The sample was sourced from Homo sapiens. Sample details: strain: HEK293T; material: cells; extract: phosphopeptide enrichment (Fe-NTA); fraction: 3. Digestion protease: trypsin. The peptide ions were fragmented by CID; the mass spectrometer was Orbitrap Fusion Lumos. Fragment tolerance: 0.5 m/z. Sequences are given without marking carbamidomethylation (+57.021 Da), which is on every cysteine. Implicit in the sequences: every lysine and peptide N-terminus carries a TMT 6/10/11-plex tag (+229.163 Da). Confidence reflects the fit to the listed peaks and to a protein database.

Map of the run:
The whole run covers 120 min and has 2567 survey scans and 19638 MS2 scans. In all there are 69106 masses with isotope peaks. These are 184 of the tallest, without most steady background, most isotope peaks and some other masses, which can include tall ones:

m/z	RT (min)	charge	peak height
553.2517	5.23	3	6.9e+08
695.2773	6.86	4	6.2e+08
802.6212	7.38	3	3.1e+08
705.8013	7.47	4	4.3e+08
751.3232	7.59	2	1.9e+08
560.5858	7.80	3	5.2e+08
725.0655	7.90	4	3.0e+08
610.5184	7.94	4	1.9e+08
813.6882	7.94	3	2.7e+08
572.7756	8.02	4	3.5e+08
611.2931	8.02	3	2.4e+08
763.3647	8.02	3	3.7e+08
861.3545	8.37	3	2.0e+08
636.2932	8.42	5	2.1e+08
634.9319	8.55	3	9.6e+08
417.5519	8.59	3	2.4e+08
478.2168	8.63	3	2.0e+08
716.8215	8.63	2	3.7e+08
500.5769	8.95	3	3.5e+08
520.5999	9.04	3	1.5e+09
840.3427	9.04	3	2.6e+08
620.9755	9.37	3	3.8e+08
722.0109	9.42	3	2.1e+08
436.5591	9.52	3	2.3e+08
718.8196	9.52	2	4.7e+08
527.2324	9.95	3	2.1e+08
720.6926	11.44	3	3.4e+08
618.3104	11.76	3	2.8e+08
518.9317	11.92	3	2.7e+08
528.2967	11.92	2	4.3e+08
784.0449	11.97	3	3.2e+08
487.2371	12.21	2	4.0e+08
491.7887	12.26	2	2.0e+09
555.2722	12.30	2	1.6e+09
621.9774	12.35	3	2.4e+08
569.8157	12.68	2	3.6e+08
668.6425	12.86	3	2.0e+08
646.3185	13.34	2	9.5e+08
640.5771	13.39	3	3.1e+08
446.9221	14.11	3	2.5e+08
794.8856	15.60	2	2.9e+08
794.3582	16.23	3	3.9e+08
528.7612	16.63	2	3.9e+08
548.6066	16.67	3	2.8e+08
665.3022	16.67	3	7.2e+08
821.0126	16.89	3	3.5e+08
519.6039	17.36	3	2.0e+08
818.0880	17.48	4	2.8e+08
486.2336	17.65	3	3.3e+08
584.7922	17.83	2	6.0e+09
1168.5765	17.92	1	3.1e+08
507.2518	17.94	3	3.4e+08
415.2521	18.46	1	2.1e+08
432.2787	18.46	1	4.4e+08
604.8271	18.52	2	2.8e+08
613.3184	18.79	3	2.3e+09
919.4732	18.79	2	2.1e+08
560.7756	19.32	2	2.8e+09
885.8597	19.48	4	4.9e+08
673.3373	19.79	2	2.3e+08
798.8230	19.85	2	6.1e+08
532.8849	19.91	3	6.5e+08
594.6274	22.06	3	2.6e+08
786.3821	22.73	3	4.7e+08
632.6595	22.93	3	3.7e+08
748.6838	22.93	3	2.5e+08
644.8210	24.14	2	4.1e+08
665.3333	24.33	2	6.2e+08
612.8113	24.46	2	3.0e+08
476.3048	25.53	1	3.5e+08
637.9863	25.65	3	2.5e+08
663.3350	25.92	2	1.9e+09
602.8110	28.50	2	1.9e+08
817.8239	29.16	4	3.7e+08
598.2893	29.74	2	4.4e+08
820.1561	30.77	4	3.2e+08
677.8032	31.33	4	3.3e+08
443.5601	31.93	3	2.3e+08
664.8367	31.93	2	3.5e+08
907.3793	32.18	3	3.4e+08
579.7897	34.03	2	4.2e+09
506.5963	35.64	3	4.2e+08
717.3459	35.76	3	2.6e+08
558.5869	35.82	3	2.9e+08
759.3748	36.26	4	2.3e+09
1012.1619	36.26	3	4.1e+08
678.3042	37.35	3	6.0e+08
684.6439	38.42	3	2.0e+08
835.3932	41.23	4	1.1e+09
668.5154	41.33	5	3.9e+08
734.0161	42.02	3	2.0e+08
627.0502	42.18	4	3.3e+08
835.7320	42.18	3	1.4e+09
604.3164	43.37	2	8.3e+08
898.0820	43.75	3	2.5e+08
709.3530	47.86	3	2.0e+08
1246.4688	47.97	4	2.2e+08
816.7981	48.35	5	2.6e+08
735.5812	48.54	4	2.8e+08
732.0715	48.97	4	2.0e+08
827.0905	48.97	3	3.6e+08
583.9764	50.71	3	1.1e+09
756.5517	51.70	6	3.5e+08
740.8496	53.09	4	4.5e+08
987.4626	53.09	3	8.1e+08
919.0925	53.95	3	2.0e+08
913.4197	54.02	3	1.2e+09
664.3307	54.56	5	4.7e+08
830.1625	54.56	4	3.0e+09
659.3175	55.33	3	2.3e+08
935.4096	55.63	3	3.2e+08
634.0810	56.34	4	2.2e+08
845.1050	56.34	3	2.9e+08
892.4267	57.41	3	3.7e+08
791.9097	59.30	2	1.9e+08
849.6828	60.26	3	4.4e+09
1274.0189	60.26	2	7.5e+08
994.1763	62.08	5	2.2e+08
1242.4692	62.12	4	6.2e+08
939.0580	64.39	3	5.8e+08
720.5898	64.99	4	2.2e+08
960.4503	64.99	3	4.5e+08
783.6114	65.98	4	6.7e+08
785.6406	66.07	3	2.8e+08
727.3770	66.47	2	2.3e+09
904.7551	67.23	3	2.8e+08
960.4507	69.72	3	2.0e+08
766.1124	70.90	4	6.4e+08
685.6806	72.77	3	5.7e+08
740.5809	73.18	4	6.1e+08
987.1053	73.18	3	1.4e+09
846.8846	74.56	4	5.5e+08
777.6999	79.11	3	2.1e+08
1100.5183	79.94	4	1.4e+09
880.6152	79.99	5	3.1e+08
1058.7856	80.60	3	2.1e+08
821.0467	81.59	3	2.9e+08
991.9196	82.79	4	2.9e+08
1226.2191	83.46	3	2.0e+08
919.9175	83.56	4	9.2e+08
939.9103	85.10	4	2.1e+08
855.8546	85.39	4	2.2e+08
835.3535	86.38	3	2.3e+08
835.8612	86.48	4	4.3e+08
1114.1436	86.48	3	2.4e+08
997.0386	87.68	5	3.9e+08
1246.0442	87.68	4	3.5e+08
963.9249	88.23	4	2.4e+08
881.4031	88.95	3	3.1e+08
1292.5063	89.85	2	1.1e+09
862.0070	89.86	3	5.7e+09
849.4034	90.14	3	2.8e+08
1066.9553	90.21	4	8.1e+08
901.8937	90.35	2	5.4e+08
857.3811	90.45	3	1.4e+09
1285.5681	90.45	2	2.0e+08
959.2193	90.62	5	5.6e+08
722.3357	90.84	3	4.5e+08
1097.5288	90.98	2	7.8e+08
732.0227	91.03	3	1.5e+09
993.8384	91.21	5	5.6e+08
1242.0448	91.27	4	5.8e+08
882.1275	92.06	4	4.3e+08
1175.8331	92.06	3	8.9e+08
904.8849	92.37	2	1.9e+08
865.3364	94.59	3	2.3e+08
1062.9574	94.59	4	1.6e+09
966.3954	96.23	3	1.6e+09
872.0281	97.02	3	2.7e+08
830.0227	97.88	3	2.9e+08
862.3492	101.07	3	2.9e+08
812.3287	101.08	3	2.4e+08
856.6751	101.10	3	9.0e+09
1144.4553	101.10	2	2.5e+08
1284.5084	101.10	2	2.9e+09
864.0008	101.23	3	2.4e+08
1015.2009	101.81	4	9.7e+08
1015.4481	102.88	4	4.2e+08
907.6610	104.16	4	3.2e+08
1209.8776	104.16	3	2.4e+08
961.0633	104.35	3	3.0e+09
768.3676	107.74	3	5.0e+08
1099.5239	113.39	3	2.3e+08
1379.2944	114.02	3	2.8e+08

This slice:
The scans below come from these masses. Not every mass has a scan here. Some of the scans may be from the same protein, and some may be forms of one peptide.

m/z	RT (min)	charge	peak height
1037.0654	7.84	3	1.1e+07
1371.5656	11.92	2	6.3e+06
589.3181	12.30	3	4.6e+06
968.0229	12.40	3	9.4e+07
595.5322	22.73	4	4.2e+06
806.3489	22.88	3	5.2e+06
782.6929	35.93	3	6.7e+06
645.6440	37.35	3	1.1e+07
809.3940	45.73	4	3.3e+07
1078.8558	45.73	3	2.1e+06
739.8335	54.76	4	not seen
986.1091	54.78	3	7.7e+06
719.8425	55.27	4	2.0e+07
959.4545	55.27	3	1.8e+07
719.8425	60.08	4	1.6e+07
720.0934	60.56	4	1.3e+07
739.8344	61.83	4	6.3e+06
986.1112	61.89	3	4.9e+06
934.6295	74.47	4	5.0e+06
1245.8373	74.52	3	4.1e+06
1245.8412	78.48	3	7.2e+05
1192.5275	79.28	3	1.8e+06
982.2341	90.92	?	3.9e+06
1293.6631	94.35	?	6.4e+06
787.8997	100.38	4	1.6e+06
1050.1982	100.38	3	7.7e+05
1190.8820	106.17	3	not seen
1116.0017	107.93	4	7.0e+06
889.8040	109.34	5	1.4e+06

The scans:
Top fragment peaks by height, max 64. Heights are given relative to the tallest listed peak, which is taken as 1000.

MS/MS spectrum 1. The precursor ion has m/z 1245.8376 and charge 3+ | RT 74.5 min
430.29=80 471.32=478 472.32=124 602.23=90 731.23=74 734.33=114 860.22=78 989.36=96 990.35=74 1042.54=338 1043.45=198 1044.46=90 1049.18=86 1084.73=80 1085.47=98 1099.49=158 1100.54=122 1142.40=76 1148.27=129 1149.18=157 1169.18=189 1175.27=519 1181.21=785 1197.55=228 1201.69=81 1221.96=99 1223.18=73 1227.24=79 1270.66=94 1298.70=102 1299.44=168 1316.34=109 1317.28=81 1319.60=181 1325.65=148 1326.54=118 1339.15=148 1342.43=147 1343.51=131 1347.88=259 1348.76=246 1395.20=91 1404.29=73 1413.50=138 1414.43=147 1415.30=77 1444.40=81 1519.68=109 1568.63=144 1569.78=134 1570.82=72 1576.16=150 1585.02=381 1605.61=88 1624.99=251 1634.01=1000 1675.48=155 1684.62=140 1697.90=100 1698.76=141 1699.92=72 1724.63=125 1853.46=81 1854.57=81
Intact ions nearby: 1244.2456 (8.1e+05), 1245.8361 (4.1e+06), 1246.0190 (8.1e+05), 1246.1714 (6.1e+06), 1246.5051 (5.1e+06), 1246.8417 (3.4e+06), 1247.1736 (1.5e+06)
Peptide call: LQPPS[Phospho]PLGPEGSVEES[Phospho]EAEAS[Phospho]GEEEEGDGTPR, more likely than not; or LQPPS[Phospho]PLGPEGS[Phospho]VEESEAEAS[Phospho]GEEEEGDGTPR, less likely
Too few site-determining ions to place the modification firmly.
Ion assignments (first sequence):
430.29	y4+
602.23	y6+
731.23	y7+
860.22	y8+
989.36	y9+
1175.27	y11+
1342.43	y12+
1413.50	y13+
1270.66	y23++
1347.88	y25++
1404.29	y26++
1585.02	y29++
471.32	b2+
1042.54	b7+
1099.49	b8+
1325.65	b10+
1568.63	b13+
1697.90	b14+
1724.63	y16-H2O+
1298.70	y25-H3PO4++
1395.20	y26-H2O++
734.33	b5-H3PO4+
1084.73	y19++ or y20-H3PO4++
1197.55	b20++ or y22-NH3++
472.32	b2+ isotope
990.35	y9+ isotope
1043.45	b7+ isotope
1100.54	b8+ isotope
1326.54	b10+ isotope
1343.51	y12+ isotope
1414.43	y13+ isotope
1569.78	b13+ isotope

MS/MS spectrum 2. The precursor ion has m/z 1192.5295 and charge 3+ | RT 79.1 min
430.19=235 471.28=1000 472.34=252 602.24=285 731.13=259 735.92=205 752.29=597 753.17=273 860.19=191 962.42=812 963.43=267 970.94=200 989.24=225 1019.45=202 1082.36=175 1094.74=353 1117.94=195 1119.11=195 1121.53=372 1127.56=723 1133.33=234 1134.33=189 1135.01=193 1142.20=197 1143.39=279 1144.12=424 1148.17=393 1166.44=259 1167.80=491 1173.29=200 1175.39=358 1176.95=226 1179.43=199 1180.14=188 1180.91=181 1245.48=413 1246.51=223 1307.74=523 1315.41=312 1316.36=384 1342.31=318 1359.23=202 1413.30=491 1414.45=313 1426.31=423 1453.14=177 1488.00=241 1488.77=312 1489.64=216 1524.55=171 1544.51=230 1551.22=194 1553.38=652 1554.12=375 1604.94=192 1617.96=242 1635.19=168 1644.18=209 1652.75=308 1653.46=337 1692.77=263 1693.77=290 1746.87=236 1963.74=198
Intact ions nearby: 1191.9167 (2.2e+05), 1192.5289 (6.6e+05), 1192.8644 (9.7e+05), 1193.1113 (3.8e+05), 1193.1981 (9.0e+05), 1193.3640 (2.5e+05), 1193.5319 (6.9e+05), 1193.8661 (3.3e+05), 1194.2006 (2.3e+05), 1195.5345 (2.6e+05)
Peptide call: LQPPSPLGPEGSVEESEAEAS[Phospho]GEEEEGDGTPR, more likely than not; or LQPPSPLGPEGSVEES[Phospho]EAEASGEEEEGDGTPR, less likely
Too few site-determining ions to place the modification firmly.
Ion assignments (first sequence):
430.19	y4+
602.24	y6+
731.13	y7+
860.19	y8+
989.24	y9+
1175.39	y11+
1342.31	y12+
1413.30	y13+
1307.74	y25++
471.28	b2+
752.29	b5+
962.42	b7+
1019.45	b8+
1245.48	b10+
1488.77	b13+
1617.96	b14+
1746.87	b15+
1082.36	b19++
1117.94	b20++
1488.00	b26++
1652.75	b30++
1315.41	y13-H3PO4+
970.94	y18-H2O++
1524.55	b28-H3PO4++
1553.38	y30++ or b29-H3PO4++
472.34	b2+ isotope
753.17	b5+ isotope
963.43	b7+ isotope
1246.51	b10+ isotope
1414.45	y13+ isotope
1489.64	b13+ isotope

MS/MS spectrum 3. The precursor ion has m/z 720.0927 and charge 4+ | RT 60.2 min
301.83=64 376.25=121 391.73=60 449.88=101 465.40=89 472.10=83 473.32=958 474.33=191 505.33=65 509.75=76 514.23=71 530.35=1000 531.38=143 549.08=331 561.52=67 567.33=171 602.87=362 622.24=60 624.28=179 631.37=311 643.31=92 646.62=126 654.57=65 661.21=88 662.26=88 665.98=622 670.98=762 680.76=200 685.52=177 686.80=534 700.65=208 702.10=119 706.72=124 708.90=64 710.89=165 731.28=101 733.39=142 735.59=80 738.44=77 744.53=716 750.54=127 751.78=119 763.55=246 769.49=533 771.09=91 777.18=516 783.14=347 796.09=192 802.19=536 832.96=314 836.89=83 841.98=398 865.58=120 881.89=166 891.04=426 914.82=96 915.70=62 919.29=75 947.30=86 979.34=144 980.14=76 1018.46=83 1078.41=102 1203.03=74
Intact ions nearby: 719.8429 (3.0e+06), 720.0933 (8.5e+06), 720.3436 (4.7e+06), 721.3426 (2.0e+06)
Peptide call: DEEQSEADAGSGPPT[Phospho]PGPTTLGPK via the M+1 peak, about even; or DEEQSEADAGS[Phospho]GPPTPGPTTLGPK via the M+1 peak, less likely
Too few site-determining ions to place the modification firmly.
Ion assignments (first sequence):
376.25	y1+
473.32	y2+
530.35	y3+
643.31	y4+
744.53	y5+
472.10	y7++
549.08	y9++
836.89	y15++
731.28	b4+
947.30	b6+
1018.46	b7+
509.75	b7++
891.04	b15++
841.98	b15-H3PO4++
881.89	b15-H2O++
531.38	y3+ isotope

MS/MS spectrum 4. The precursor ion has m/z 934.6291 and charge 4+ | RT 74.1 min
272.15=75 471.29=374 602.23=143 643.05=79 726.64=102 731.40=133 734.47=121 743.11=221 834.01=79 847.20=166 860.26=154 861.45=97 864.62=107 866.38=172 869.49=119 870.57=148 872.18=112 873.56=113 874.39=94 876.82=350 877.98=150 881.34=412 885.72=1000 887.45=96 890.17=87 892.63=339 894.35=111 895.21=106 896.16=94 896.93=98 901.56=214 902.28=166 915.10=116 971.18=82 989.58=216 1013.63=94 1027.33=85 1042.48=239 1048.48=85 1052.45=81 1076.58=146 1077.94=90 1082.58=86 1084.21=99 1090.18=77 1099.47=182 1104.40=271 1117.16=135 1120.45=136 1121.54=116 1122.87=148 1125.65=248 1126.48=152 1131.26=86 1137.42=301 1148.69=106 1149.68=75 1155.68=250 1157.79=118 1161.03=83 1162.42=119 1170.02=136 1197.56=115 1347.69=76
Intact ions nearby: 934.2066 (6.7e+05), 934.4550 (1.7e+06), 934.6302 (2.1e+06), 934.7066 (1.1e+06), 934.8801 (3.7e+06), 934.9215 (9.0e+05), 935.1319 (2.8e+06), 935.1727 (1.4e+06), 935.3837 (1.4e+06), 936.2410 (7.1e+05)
Peptide call: LQPPS[Phospho]PLGPEGS[Phospho]VEESEAEAS[Phospho]GEEEEGDGTPR, about even; or LQPPS[Phospho]PLGPEGSVEES[Phospho]EAEAS[Phospho]GEEEEGDGTPR, less likely; or LQPPS[Phospho]PLGPEGS[Phospho]VEES[Phospho]EAEASGEEEEGDGTPR, less likely
Too few site-determining ions to place the modification firmly.
Ion assignments (first sequence):
272.15	y2+
602.23	y6+
731.40	y7+
860.26	y8+
1347.69	y25++
471.29	b2+
1042.48	b7+
1099.47	b8+
1162.42	b19++
866.38	y17-H3PO4++
734.47	b5-H3PO4+
643.05	b11-H3PO4++
1048.48	b18-H3PO4++
1148.69	b20-H3PO4++
861.45	y8+ isotope

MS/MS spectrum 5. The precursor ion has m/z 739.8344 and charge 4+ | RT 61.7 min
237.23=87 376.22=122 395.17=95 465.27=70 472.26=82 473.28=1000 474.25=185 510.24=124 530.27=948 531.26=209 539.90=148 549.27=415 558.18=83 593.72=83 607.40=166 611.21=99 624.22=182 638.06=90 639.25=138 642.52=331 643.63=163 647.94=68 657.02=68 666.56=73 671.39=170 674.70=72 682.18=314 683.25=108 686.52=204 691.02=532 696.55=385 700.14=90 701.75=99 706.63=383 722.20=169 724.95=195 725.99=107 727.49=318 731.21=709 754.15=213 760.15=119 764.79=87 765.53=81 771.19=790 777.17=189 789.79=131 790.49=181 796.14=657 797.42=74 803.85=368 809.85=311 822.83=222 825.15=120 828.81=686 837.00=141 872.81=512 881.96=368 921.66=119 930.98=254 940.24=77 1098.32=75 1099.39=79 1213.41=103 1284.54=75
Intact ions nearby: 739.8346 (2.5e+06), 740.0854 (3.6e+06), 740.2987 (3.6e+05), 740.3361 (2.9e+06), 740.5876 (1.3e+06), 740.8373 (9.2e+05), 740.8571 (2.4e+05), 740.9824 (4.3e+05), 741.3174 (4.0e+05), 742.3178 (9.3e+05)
Peptide call: DEEQS[Phospho]EADAGS[Phospho]GPPTPGPTTLGPK, more likely than not; or DEEQS[Phospho]EADAGSGPPT[Phospho]PGPTTLGPK, less likely
Too few site-determining ions to place the modification firmly.
Ion assignments (first sequence):
376.22	y1+
473.28	y2+
237.23	y2++
530.27	y3+
647.94	y11++
696.55	y12++
724.95	y13++
837.00	y15++
872.81	y16++
731.21	b4+
1098.32	b7+
1213.41	b8+
607.40	b8++
1284.54	b9+
671.39	b10++
930.98	b15++
465.27	b6-H3PO4++
822.83	b13-H2O++
881.96	b15-H3PO4++
531.26	y3+ isotope

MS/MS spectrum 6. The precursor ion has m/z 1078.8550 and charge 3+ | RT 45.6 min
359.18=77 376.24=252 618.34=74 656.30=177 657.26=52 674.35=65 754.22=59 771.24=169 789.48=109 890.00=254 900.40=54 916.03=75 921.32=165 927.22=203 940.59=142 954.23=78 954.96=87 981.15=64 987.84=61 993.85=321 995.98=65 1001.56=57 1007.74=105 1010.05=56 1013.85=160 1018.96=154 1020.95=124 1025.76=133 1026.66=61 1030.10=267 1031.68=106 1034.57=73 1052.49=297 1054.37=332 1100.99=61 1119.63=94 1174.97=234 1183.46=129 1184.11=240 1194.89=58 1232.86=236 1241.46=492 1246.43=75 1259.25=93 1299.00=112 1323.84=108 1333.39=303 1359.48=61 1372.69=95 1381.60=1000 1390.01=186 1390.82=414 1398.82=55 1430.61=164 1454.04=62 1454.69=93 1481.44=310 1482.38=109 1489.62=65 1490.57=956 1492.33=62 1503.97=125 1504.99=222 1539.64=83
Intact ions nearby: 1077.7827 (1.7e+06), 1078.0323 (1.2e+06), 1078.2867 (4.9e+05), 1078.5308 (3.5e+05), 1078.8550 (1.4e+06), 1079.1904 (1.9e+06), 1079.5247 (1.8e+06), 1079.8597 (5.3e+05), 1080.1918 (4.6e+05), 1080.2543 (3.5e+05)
Peptide call: EIS[Phospho]DDEAEEEKGEKEEEDK, almost certain
Ion assignments:
376.24	y1+
618.34	y6++
890.00	y9++
954.96	y10++
1018.96	y11++
1184.11	y14++
789.48	y14+++
1241.46	y15++
359.18	b1+
754.22	b4+
1372.69	b17++
1430.61	b18++
1010.05	y11-H2O++
1333.39	y17-H3PO4++
1390.01	y18-H3PO4++
656.30	b4-H3PO4+
771.24	b5-H3PO4+
900.40	b6-H3PO4+
1194.89	b15-H3PO4++
1259.25	b16-H3PO4++
1323.84	b17-H3PO4++
921.32	b18-H3PO4+++
1299.00	y16++ or b16-H2O++
657.26	b4-H3PO4+ isotope

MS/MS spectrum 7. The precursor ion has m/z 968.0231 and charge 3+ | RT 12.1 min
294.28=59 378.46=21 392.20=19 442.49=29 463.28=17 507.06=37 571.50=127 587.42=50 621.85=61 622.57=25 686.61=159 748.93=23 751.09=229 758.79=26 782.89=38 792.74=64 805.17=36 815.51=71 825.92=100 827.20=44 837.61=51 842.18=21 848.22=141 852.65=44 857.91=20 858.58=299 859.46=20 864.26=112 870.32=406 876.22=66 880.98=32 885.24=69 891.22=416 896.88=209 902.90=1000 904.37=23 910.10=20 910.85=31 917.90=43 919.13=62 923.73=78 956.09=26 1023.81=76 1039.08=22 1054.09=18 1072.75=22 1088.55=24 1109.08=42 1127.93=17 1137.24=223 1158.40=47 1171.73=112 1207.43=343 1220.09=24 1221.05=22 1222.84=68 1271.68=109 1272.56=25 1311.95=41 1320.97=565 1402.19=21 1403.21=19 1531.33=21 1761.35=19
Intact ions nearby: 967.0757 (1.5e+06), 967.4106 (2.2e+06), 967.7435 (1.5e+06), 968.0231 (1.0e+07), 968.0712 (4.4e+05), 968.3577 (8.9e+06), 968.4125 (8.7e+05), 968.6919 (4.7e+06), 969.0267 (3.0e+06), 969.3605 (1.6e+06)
Peptide call: KPAQEETEET[Phospho]S[Phospho]S[Phospho]QES[Phospho]AEED, almost certain
Ion assignments:
392.20	y3+
463.28	y4+
1402.19	y10+
1531.33	y11+
1761.35	y13+
587.42	b1+
294.28	b1++
378.46	b3++
442.49	b4++
507.06	b5++
571.50	b6++
621.85	b7++
686.61	b8++
751.09	b9++
1072.75	b13++
1137.24	b14++
1320.97	b17++
870.32	y7-NH3+
956.09	y8-H3PO4+
792.74	b10-H3PO4++
876.22	b11-H3PO4++
1023.81	b13-H3PO4++
1171.73	b15-H3PO4++
1207.43	b16-H3PO4++
1271.68	b17-H3PO4++
1403.21	y10+ isotope

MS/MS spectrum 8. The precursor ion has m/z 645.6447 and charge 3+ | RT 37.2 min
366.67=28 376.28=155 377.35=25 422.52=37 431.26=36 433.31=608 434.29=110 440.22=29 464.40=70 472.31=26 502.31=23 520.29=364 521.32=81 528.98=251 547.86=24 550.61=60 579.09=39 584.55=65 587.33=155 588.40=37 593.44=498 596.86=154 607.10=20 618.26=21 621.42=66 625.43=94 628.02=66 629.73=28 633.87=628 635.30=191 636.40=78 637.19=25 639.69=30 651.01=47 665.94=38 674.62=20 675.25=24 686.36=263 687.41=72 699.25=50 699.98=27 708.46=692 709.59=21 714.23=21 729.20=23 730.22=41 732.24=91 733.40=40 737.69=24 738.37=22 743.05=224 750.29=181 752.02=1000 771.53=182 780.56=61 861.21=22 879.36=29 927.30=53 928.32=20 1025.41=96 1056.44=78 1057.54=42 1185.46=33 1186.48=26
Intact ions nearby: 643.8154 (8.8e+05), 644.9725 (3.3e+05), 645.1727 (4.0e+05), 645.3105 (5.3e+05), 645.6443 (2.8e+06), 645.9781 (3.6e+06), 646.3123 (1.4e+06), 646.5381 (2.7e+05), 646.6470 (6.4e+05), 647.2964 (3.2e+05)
Peptide call: IEDVGS[Dehydrated]DEEDDSGK, more likely than not; or IEDVGSD[Dehydrated]EEDDSGK, less likely
Too few site-determining ions to place the modification firmly.
Ion assignments (first sequence):
376.28	y1+
433.31	y2+
520.29	y3+
635.30	y4+
750.29	y5+
879.36	y6+
440.22	y6++
596.86	y9++
625.43	y10++
732.24	y12++
472.31	b2+
587.33	b3+
686.36	b4+
1056.44	b8+
528.98	b8++
1185.46	b9+
593.44	b9++
708.46	b11++
752.02	b12++
502.31	y3-H2O+
618.26	y4-NH3+
743.05	b12-H2O++
771.53	b13-H2O++
377.35	y1+ isotope
434.29	y2+ isotope
521.32	y3+ isotope
588.40	b3+ isotope
636.40	y4+ isotope
687.41	b4+ isotope
1057.54	b8+ isotope
1186.48	b9+ isotope

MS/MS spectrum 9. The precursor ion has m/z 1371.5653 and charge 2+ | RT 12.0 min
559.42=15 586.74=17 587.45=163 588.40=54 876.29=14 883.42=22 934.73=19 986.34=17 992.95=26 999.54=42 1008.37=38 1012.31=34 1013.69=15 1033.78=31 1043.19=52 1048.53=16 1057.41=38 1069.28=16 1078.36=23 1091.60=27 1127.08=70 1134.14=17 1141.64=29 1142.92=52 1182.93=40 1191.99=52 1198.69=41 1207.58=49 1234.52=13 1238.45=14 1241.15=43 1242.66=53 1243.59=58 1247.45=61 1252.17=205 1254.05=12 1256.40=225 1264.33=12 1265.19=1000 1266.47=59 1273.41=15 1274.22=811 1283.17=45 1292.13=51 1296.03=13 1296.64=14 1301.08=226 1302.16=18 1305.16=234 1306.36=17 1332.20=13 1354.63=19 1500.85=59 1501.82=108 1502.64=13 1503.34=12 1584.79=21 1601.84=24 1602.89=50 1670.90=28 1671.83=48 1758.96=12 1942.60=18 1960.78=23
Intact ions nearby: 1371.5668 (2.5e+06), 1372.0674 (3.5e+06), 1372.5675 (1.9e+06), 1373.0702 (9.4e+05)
Peptide call: KPAQEETEET[Phospho]SSQES[Phospho]AEED, about even; or KPAQEET[Phospho]EETSSQES[Phospho]AEED, less likely; or KPAQEETEETS[Phospho]SQES[Phospho]AEED, less likely
Too few site-determining ions to place the modification firmly.
Ion assignments (first sequence):
587.45	b1+
1141.64	b6+
1242.66	b7+
1500.85	b9+
1305.16	b18++
876.29	y8-H3PO4+
1273.41	y11-H3PO4+
1960.78	y17-H3PO4+
1670.90	b11-H3PO4+
1008.37	b14-H3PO4++
1091.60	b15-H3PO4++
1127.08	b16-H3PO4++
1256.40	b18-H3PO4++
588.40	b1+ isotope

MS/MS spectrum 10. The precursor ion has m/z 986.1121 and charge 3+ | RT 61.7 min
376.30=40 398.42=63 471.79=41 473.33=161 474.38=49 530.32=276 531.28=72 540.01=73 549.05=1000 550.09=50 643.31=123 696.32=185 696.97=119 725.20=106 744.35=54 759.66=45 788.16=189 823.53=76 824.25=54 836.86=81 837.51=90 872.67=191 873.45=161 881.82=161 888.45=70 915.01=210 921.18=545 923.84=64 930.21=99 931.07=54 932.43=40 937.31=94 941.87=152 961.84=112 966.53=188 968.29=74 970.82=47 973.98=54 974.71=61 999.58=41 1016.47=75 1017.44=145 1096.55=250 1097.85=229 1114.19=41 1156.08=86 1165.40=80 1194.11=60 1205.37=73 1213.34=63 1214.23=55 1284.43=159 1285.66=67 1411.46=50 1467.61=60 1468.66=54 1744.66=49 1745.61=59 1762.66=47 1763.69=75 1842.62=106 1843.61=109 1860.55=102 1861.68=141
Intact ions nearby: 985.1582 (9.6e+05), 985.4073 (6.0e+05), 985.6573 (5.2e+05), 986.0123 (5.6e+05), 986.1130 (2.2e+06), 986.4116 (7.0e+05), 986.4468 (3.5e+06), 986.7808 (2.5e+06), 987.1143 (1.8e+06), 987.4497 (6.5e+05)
Peptide call: DEEQS[Phospho]EADAGS[Phospho]GPPTPGPTTLGPK, highly likely
Ion assignments:
376.30	y1+
473.33	y2+
530.32	y3+
643.31	y4+
744.35	y5+
471.79	y7++
999.58	y8+
1096.55	y9+
549.05	y9++
696.32	y12++
725.20	y13++
836.86	y15++
872.67	y16++
1213.34	b8+
1284.43	b9+
1860.55	b15+
759.66	y14-H3PO4++
788.16	y15-H3PO4++
823.53	y16-H3PO4++
1467.61	b12-H3PO4+
1762.66	b15-H3PO4+
1842.62	b15-H2O+
881.82	b15-H3PO4++
1097.85	b19-H2O++
1165.40	b21-H3PO4++
930.21	y17++ or b16-H3PO4++
474.38	y2+ isotope
531.28	y3+ isotope
1214.23	b8+ isotope
1468.66	b12-H3PO4+ isotope
1843.61	b15-H2O+ isotope
1861.68	b15+ isotope

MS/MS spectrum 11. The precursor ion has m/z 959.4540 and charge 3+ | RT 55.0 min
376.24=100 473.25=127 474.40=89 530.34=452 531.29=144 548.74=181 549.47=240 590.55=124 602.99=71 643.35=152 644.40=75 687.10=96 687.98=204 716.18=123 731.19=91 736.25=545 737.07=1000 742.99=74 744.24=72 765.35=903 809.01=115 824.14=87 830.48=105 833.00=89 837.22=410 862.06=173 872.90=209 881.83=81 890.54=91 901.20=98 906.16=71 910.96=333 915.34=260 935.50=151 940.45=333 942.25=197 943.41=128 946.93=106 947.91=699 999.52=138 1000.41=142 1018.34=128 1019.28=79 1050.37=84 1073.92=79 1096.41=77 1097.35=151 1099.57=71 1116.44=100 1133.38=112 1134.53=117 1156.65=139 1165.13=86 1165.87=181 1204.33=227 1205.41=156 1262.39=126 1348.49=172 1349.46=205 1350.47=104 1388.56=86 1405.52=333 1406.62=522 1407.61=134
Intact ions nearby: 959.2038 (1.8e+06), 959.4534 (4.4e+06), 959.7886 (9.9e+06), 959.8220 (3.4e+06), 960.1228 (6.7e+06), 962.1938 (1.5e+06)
Compared with scan 10, the neutral mass is about 79.97 Da lighter. Shared peaks include scan 10's y2+, y3+, y4+, y8+, y9+, y9++, y15++ and y16++. Shifted by that mass: scan 10's b8+ to 1133.38, b9+ to 1204.33.
Peptide call: DEEQSEADAGSGPPT[Phospho]PGPTTLGPK, almost certain
Ion assignments:
376.24	y1+
473.25	y2+
530.34	y3+
643.35	y4+
999.52	y8+
1096.41	y9+
548.74	y9++
736.25	y12++
765.35	y13++
837.22	y15++
872.90	y16++
1073.92	y20++
731.19	b4+
1018.34	b7+
1133.38	b8+
1204.33	b9+
1348.49	b11+
1405.52	b12+
1000.41	b7-H2O+
1116.44	b8-NH3+
742.99	b13-H2O++
881.83	b15-H2O++
890.54	b16-H3PO4++
1165.13	b21-H2O++
531.29	y3+ isotope
644.40	y4+ isotope
1019.28	b7+ isotope
1205.41	b9+ isotope

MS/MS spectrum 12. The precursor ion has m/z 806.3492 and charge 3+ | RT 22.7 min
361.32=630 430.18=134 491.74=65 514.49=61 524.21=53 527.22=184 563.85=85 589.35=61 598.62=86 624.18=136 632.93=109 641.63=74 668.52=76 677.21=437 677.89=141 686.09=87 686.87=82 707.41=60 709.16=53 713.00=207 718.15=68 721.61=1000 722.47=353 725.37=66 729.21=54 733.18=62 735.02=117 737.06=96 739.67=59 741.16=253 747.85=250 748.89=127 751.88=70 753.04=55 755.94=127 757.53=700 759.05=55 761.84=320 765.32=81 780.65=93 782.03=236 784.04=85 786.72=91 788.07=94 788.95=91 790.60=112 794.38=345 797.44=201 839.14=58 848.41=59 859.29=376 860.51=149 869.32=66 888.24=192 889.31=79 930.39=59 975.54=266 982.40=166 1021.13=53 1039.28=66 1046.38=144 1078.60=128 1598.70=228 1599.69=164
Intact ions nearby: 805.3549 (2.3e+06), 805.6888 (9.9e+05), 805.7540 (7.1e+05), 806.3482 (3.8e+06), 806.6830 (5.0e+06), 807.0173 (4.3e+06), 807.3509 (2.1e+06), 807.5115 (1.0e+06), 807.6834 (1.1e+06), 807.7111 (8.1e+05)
Peptide call: AGSS[Phospho]PCLGSSSAASS[Phospho]PPPPASR, about even; or AGS[Phospho]SPCLGSSSAASS[Phospho]PPPPASR, less likely; or AGSS[Phospho]PCLGSSS[Phospho]AASSPPPPASR, less likely; or AGSS[Phospho]PCLGSS[Phospho]SAASSPPPPASR, less likely
Too few site-determining ions to place the modification firmly.
Ion assignments (first sequence):
430.18	y4+
527.22	y5+
624.18	y6+
361.32	y7++
888.24	y8+
975.54	y9+
1046.38	y10+
718.15	y15++
709.16	b5+
869.32	b6+
982.40	b7+
491.74	b7++
1039.28	b8+
563.85	b9++
686.09	b12++
765.32	b14++
1078.60	b20++
641.63	b11-H2O++
677.21	b12-H2O++
713.00	b13-H2O++
1598.70	b15-H3PO4+
848.41	b16-H3PO4++
721.61	b13++ or y7+
889.31	y8+ isotope
1599.69	b15-H3PO4+ isotope

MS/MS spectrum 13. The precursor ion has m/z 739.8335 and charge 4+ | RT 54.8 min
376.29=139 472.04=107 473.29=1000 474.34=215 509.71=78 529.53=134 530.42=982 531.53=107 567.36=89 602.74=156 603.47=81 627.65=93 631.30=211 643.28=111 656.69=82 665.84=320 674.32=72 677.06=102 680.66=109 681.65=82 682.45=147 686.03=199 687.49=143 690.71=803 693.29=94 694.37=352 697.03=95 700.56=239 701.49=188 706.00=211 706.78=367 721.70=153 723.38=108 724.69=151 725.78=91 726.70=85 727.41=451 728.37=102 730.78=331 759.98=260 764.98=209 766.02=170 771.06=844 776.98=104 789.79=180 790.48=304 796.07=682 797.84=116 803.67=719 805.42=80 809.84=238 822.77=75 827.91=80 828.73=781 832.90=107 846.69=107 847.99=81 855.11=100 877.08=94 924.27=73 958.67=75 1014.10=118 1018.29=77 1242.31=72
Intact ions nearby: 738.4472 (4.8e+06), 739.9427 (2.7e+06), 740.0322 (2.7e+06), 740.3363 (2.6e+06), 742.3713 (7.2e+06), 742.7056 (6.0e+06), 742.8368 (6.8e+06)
The same neutral mass as scan 10, at another charge, but 7 min earlier. A modification may sit on another residue here, which would move the fragments between the two sites. Recurring here: that scan's y1+, y2+, y3+ and y7++.
Peptide call: DEEQSEADAGS[Phospho]GPPT[Phospho]PGPTTLGPK, more likely than not; or DEEQSEADAGS[Phospho]GPPTPGPTT[Phospho]LGPK, less likely; or DEEQSEADAGS[Phospho]GPPTPGPT[Phospho]TLGPK, less likely
Too few site-determining ions to place the modification firmly.
Ion assignments (first sequence):
376.29	y1+
473.29	y2+
530.42	y3+
472.04	y7++
764.98	y13++
877.08	y15++
603.47	b3+
1018.29	b7+
509.71	b7++
687.49	y12-H3PO4++
827.91	y15-H3PO4++
694.37	b12-H3PO4++
531.53	y3+ isotope

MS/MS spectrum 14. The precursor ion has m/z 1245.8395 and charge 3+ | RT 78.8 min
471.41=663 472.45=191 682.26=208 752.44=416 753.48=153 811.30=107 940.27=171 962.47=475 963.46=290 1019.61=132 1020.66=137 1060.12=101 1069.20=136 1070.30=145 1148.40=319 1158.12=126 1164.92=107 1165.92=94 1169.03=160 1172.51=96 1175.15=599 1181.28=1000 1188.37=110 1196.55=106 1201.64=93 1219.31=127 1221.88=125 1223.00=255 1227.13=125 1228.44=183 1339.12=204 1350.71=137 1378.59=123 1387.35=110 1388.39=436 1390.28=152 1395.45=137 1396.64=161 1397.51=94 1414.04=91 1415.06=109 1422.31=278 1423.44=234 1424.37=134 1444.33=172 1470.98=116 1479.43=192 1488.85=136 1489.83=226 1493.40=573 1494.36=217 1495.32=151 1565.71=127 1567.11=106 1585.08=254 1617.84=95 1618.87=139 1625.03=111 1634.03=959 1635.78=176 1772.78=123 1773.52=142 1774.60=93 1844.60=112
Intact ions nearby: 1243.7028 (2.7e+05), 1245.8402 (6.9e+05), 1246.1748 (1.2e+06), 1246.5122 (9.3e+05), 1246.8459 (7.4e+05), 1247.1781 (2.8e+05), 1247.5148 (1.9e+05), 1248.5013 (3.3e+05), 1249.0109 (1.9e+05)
Peptide call: LQPPSPLGPEGSVEES[Phospho]EAEAS[Phospho]GEEEEGDGT[Phospho]PR, more likely than not
Ion assignments:
682.26	y6+
811.30	y7+
940.27	y8+
1069.20	y9+
1422.31	y12+
1493.40	y13+
1060.12	y18++
1387.35	y25++
1444.33	y26++
471.41	b2+
752.44	b5+
962.47	b7+
1019.61	b8+
1488.85	b13+
1617.84	b14+
1181.28	y10-NH3+
1395.45	y13-H3PO4+
1164.92	y20-H2O++
1378.59	y25-H2O++
1148.40	b20-H2O++
1414.04	b25-H3PO4++
472.45	b2+ isotope
753.48	b5+ isotope
963.46	b7+ isotope
1423.44	y12+ isotope
1494.36	y13+ isotope

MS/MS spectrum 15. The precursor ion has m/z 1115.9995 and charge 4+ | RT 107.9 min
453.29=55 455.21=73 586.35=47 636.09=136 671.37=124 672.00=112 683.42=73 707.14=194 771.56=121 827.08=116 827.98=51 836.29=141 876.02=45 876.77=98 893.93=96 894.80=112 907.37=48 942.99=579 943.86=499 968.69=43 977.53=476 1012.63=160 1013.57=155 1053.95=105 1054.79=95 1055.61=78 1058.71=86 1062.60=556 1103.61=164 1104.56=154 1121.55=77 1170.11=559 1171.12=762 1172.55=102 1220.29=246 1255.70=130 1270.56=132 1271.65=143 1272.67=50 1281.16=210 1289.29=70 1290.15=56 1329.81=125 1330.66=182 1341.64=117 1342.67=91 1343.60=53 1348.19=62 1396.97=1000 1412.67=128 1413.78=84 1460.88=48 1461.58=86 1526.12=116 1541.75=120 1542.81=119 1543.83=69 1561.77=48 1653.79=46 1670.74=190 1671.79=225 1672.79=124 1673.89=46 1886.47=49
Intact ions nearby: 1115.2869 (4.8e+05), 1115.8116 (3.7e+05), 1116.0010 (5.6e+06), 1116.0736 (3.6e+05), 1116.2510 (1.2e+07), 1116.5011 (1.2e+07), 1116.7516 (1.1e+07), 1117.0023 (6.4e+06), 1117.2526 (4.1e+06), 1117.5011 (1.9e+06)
Peptide call: LGLGIDEDEVAAEEPNAAVPDEIPPLEGDEDAS[Phospho]RM[Oxidation]EEVD, highly likely
Ion assignments:
942.99	y16++
1170.11	y20++
1460.88	y26++
683.42	b5+
586.35	b9++
1270.56	b10+
1341.64	b11+
671.37	b11++
1412.67	b12+
1541.75	b13+
771.56	b13++
1670.74	b14+
1012.63	b18++
1289.29	b23++
893.93	y16-H3PO4++
1342.67	b11+ isotope
1413.78	b12+ isotope
1542.81	b13+ isotope
1671.79	b14+ isotope

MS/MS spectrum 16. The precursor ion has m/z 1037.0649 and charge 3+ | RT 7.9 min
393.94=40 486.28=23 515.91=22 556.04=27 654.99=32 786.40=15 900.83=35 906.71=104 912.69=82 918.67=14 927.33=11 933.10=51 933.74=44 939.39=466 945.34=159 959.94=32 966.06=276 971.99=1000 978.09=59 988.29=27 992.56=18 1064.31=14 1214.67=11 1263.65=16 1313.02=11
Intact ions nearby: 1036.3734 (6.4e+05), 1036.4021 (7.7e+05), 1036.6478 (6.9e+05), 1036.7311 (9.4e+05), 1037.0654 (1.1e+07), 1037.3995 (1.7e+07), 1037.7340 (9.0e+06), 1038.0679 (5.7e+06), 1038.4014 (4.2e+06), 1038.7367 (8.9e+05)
Peptide call: unknown

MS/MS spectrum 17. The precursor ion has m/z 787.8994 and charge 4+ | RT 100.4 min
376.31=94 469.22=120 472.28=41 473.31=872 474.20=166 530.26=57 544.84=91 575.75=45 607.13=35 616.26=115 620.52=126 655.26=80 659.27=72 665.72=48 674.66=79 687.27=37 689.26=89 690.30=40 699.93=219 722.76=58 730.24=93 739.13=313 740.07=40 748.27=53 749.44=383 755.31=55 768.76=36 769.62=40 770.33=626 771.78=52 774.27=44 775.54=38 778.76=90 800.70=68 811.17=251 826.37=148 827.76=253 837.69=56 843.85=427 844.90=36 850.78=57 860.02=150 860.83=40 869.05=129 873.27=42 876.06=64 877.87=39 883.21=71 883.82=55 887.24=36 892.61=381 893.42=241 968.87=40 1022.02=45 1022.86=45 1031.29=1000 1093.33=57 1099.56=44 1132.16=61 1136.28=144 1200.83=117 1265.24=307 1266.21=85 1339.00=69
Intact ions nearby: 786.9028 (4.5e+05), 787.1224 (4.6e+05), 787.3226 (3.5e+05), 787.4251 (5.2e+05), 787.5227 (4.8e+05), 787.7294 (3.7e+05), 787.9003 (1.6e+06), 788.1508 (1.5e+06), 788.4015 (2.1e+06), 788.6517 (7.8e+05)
Peptide call: EQEPIGTDLDAVRT[Phospho]PEPLEEFPK, almost certain
Ion assignments:
376.31	y1+
473.31	y2+
620.52	y3+
749.44	y4+
544.84	y7++
876.06	y12++
616.26	b3+
1099.56	b8+
699.93	b11++
827.76	b13++
1031.29	b16++
1136.28	b18++
1200.83	b19++
1265.24	b20++
469.22	b2-H2O+
869.05	b14-H3PO4++
1022.02	b16-H2O++
826.37	b5+ or y11++
474.20	y2+ isotope

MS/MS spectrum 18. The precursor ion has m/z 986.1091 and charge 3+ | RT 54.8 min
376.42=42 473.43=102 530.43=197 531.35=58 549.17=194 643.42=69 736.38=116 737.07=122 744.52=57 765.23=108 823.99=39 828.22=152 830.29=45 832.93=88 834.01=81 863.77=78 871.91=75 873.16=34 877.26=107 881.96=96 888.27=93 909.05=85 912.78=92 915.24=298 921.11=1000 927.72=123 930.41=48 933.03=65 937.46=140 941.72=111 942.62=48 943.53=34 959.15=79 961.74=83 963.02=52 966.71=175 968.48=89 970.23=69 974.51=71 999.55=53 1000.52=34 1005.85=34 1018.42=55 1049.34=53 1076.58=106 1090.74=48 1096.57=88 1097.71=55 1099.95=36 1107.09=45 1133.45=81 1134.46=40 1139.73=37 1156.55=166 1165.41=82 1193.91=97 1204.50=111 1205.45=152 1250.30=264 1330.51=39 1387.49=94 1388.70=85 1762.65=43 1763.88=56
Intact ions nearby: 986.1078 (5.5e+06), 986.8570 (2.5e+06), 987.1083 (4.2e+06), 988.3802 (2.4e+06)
The same precursor as scan 10, but 7 min earlier. A modification may sit on another residue here, which would move the fragments between the two sites. Recurring here: that scan's y1+, y2+, y3+, y4+, y5+, y9+ and y9++.
Peptide call: DEEQSEADAGS[Phospho]GPPT[Phospho]PGPTTLGPK, almost certain
Ion assignments:
376.42	y1+
473.43	y2+
530.43	y3+
643.42	y4+
744.52	y5+
1096.57	y9+
549.17	y9++
736.38	y12++
765.23	y13++
877.26	y15++
912.78	y16++
1005.85	y18++
1018.42	b7+
1133.45	b8+
1204.50	b9+
1107.09	b19++
828.22	y15-H3PO4++
863.77	y16-H3PO4++
921.11	y17-H3PO4++
1330.51	b11-H3PO4+
1387.49	b12-H3PO4+
1762.65	b15-H3PO4+
881.96	b15-H3PO4++
959.15	b17-H3PO4++
1165.41	b21-H3PO4++
1193.91	b22-H3PO4++
531.35	y3+ isotope
1097.71	y9+ isotope
1134.46	b8+ isotope

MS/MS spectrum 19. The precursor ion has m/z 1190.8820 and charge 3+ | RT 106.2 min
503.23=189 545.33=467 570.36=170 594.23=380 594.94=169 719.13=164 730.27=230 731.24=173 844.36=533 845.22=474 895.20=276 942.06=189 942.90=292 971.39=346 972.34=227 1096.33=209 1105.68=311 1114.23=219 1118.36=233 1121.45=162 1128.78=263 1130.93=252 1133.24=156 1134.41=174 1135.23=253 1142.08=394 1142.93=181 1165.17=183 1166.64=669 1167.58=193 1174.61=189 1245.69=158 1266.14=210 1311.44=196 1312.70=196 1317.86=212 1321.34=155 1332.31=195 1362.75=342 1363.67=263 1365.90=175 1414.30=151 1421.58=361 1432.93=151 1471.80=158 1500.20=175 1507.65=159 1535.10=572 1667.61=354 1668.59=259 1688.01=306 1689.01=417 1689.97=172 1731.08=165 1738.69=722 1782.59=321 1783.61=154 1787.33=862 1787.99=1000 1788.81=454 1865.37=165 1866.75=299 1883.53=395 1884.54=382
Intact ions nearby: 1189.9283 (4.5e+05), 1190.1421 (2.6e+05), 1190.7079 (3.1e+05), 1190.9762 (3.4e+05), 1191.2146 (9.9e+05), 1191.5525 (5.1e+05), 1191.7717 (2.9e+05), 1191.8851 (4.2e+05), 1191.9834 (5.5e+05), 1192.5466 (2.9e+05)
Peptide call: GSDDDGGDS[Phospho]PVQDIDTPEVDLYQLQVNTLR, more likely than not; or GS[Phospho]DDDGGDSPVQDIDTPEVDLYQLQVNTLR, less likely
Too few site-determining ions to place the modification firmly.
Ion assignments (first sequence):
503.23	y4+
730.27	y6+
971.39	y8+
1134.41	y9+
1362.75	y11+
1688.01	y14+
844.36	y14++
895.20	y15++
1130.93	y19++
719.13	b5+
1311.44	b11+
1667.61	b14+
1782.59	b15+
1883.53	b16+
1535.10	b26++
1121.45	y19-H2O++
1114.23	b10-H3PO4+
942.06	b17-H3PO4++
1421.58	b24++ or b12-H2O+
972.34	y8+ isotope
1363.67	y11+ isotope
1668.59	b14+ isotope
1783.61	b15+ isotope
1884.54	b16+ isotope

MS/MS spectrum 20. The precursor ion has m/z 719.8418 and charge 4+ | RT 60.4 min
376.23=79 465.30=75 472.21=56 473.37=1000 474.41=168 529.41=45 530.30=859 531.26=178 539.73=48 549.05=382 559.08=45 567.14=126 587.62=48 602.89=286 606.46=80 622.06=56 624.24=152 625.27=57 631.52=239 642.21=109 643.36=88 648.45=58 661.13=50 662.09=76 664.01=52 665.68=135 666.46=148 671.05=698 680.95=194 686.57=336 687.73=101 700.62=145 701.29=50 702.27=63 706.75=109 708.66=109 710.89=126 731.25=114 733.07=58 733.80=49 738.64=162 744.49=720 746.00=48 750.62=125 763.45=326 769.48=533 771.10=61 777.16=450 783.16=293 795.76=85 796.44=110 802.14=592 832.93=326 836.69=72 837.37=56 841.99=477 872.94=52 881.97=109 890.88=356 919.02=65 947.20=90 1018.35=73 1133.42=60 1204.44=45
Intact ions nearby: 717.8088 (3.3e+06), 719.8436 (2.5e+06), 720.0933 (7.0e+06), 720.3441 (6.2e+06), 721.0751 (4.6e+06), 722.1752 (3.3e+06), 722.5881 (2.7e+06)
Same neutral mass as scan 11, at another charge, but 5 min later. A modification may sit on another residue here, which would move the fragments between the two sites. The peaks in common include scan 11's b4+, b8+, b9+, y1+, y2+, y3+ and y9++.
Peptide call: DEEQSEADAGS[Phospho]GPPTPGPTTLGPK, more likely than not; or DEEQSEADAGSGPPT[Phospho]PGPTTLGPK, less likely
Too few site-determining ions to place the modification firmly.
Ion assignments (first sequence):
376.23	y1+
473.37	y2+
530.30	y3+
744.49	y5+
549.05	y9++
731.25	b4+
947.20	b6+
1133.42	b8+
1204.44	b9+
631.52	b10++
890.88	b15++
841.99	b15-H3PO4++
881.97	b15-H2O++
919.02	b17-H3PO4++
474.41	y2+ isotope
531.26	y3+ isotope

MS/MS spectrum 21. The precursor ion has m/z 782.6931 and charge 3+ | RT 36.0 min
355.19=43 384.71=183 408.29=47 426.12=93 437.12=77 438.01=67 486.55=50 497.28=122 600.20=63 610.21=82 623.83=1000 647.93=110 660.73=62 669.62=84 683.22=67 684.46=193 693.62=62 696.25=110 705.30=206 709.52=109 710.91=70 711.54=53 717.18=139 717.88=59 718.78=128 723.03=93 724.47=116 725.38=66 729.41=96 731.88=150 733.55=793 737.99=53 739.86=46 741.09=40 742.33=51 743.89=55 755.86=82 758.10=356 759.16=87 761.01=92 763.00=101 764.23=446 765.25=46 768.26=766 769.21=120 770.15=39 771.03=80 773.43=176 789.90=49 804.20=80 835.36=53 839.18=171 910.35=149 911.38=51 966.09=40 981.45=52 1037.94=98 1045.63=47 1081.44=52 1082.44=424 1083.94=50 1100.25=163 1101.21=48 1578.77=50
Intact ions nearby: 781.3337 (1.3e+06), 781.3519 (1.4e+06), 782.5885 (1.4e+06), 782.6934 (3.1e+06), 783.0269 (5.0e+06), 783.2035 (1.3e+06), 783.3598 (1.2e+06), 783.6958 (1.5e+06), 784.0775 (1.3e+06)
Peptide call: GPS[Phospho]PSS[Phospho]PTPPAAAAPAEQAPR, about even; or GPS[Phospho]PS[Phospho]SPTPPAAAAPAEQAPR, less likely; or GPS[Phospho]PSSPT[Phospho]PPAAAAPAEQAPR, less likely; or GPSPS[Phospho]S[Phospho]PTPPAAAAPAEQAPR, less likely
Too few site-determining ions to place the modification firmly.
Ion assignments (first sequence):
600.20	y5+
768.26	y7+
384.71	y7++
839.18	y8+
910.35	y9+
623.83	y13++
723.03	y15++
1100.25	b8+
683.22	b11++
718.78	b12++
1578.77	b14+
1037.94	b19++
717.18	b5-H2O+
804.20	b6-H3PO4+
1082.44	b8-H2O+
669.62	b12-H3PO4++
705.30	b13-H3PO4++
647.93	b10++ or b4+
769.21	y7+ isotope
911.38	y9+ isotope
1101.21	b8+ isotope

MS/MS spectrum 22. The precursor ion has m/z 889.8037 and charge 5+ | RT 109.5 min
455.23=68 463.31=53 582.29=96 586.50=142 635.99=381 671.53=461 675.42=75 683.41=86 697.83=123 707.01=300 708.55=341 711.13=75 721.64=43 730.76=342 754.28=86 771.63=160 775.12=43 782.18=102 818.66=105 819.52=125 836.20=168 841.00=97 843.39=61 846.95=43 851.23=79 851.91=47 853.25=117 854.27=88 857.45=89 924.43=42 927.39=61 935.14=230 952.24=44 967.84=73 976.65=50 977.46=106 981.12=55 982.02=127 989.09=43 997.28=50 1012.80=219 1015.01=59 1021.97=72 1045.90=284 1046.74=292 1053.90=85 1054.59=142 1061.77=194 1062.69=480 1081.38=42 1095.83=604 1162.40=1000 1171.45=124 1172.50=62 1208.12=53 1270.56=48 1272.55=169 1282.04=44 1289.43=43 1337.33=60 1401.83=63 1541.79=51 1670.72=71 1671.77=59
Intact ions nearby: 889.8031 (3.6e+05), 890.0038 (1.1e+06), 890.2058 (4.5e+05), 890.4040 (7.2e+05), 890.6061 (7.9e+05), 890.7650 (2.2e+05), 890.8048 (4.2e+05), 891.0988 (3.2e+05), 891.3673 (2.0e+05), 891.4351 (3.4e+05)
Relative to scan 15, this peptide measures about 15.99 Da lighter. Shared peaks include scan 15's b9++, b10+, b11++, b13+, b13++, b14+, b18++ and b23++. Moved by the same mass, divided by the ion's charge: that scan's y16++ to 935.14.
Peptide call: LGLGIDEDEVAAEEPNAAVPDEIPPLEGDEDAS[Phospho]RMEEVD, about even
Ion assignments:
935.14	y16++
683.41	b5+
1171.45	b9+
586.50	b9++
1270.56	b10+
635.99	b10++
671.53	b11++
707.01	b12++
1541.79	b13+
771.63	b13++
1670.72	b14+
836.20	b14++
1012.80	b18++
1289.43	b23++
1162.40	y20++ or y10-H3PO4+
1172.50	b9+ isotope
1671.77	b14+ isotope

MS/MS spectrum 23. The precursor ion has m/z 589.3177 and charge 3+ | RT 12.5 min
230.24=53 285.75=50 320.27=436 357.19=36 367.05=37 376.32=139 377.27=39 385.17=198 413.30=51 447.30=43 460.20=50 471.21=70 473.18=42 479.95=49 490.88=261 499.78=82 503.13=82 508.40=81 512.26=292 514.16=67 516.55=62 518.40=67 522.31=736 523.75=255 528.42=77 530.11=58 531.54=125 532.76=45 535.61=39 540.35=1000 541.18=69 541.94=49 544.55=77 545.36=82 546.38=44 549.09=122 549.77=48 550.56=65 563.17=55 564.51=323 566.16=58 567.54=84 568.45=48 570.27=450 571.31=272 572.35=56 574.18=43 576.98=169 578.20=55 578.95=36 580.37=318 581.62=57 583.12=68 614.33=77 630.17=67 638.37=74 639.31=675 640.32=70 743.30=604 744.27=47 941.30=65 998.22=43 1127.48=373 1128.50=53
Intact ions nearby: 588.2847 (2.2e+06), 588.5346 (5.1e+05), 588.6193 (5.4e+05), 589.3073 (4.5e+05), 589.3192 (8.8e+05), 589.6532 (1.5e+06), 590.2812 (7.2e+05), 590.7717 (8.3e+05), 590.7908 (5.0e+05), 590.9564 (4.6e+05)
Peptide call: QQQEPTGEPS[Dehydrated]PK, highly likely
Ion assignments:
376.32	y1+
473.18	y2+
639.31	y4+
320.27	y4++
385.17	y5++
413.30	y6++
512.26	y8++
576.98	y9++
614.33	b3+
743.30	b4+
941.30	b6+
471.21	b6++
499.78	b7++
1127.48	b8+
564.51	b8++
503.13	y8-H2O++
490.88	b7-H2O++
377.27	y1+ isotope
640.32	y4+ isotope
744.27	b4+ isotope
1128.50	b8+ isotope

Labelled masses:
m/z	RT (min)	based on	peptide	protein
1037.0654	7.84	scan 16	unlabelled	-
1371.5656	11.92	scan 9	KPAQEETEET[Phospho]SSQES[Phospho]AEED (site uncertain)	HMGA2
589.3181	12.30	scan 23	QQQEPTGEPS[Dehydrated]PK	HMGA2
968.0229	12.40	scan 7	KPAQEETEET[Phospho]S[Phospho]S[Phospho]QES[Phospho]AEED	HMGA2
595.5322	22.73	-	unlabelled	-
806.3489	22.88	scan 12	AGSS[Phospho]PCLGSSSAASS[Phospho]PPPPASR (site uncertain)	SRCAP
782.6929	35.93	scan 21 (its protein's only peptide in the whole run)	GPS[Phospho]PSS[Phospho]PTPPAAAAPAEQAPR (only a guess)	GLCCI1, if the peptide is right (rests on one peptide)
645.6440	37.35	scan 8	IEDVGS[Dehydrated]DEEDDSGK (site uncertain)	HSP90AB1 (or a close relative)
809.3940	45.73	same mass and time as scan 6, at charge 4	EIS[Phospho]DDEAEEEKGEKEEEDK	HSP90AB1 (or a close relative)
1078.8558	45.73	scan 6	EIS[Phospho]DDEAEEEKGEKEEEDK	HSP90AB1 (or a close relative)
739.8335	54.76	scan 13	DEEQSEADAGS[Phospho]GPPT[Phospho]PGPTTLGPK (site uncertain)	SRCAP
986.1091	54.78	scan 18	DEEQSEADAGS[Phospho]GPPT[Phospho]PGPTTLGPK	SRCAP
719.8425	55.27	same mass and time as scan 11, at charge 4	DEEQSEADAGSGPPT[Phospho]PGPTTLGPK	SRCAP
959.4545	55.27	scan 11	DEEQSEADAGSGPPT[Phospho]PGPTTLGPK	SRCAP
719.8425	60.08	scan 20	DEEQSEADAGS[Phospho]GPPTPGPTTLGPK (site uncertain)	SRCAP
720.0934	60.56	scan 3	DEEQSEADAGSGPPT[Phospho]PGPTTLGPK via the M+1 peak (site uncertain)	SRCAP
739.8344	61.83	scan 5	DEEQS[Phospho]EADAGS[Phospho]GPPTPGPTTLGPK (site uncertain)	SRCAP
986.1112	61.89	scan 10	DEEQS[Phospho]EADAGS[Phospho]GPPTPGPTTLGPK	SRCAP
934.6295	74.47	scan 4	LQPPS[Phospho]PLGPEGS[Phospho]VEESEAEAS[Phospho]GEEEEGDGTPR (site uncertain)	SRCAP
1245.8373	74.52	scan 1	LQPPS[Phospho]PLGPEGSVEES[Phospho]EAEAS[Phospho]GEEEEGDGTPR (site uncertain)	SRCAP
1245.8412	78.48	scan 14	LQPPSPLGPEGSVEES[Phospho]EAEAS[Phospho]GEEEEGDGT[Phospho]PR (uncertain)	SRCAP, if the peptide is right
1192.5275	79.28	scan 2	LQPPSPLGPEGSVEESEAEAS[Phospho]GEEEEGDGTPR (site uncertain)	SRCAP
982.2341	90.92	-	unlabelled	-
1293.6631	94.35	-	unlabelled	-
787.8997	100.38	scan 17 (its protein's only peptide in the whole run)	EQEPIGTDLDAVRT[Phospho]PEPLEEFPK	MYBL2 (rests on one peptide)
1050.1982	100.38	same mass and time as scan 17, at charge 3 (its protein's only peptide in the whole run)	EQEPIGTDLDAVRT[Phospho]PEPLEEFPK	MYBL2 (rests on one peptide)
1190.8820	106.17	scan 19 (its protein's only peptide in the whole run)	GSDDDGGDS[Phospho]PVQDIDTPEVDLYQLQVNTLR (site uncertain)	SAP30 (rests on one peptide)
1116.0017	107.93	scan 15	LGLGIDEDEVAAEEPNAAVPDEIPPLEGDEDAS[Phospho]RM[Oxidation]EEVD	HSP90AB1
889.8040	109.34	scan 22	LGLGIDEDEVAAEEPNAAVPDEIPPLEGDEDAS[Phospho]RMEEVD (uncertain)	HSP90AB1, if the peptide is right

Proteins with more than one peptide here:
- Scans 1, 2, 3, 4, 5, 10, 11, 12, 13, 18 and 20: 3 peptides of Helicase SRCAP (SRCAP, Q6ZRS2). These scans cover residues 260-281, 558-581 and 3157-3188 of its 3230 residues. Scan 14 may belong here too.
- Scans 6, 8 and 15: 3 peptides of Heat shock protein HSP 90-beta (HSP90AB1, P08238). These scans cover residues 224-242, 250-263 and 686-724 of its 724 residues. 2 of the peptides could also come from a close relative. Scan 22 may belong here too.
- Scans 7, 9 and 23: 2 peptides of High mobility group protein HMGI-C (HMGA2, P52926). These scans cover residues 35-46 and 91-109 of its 109 residues.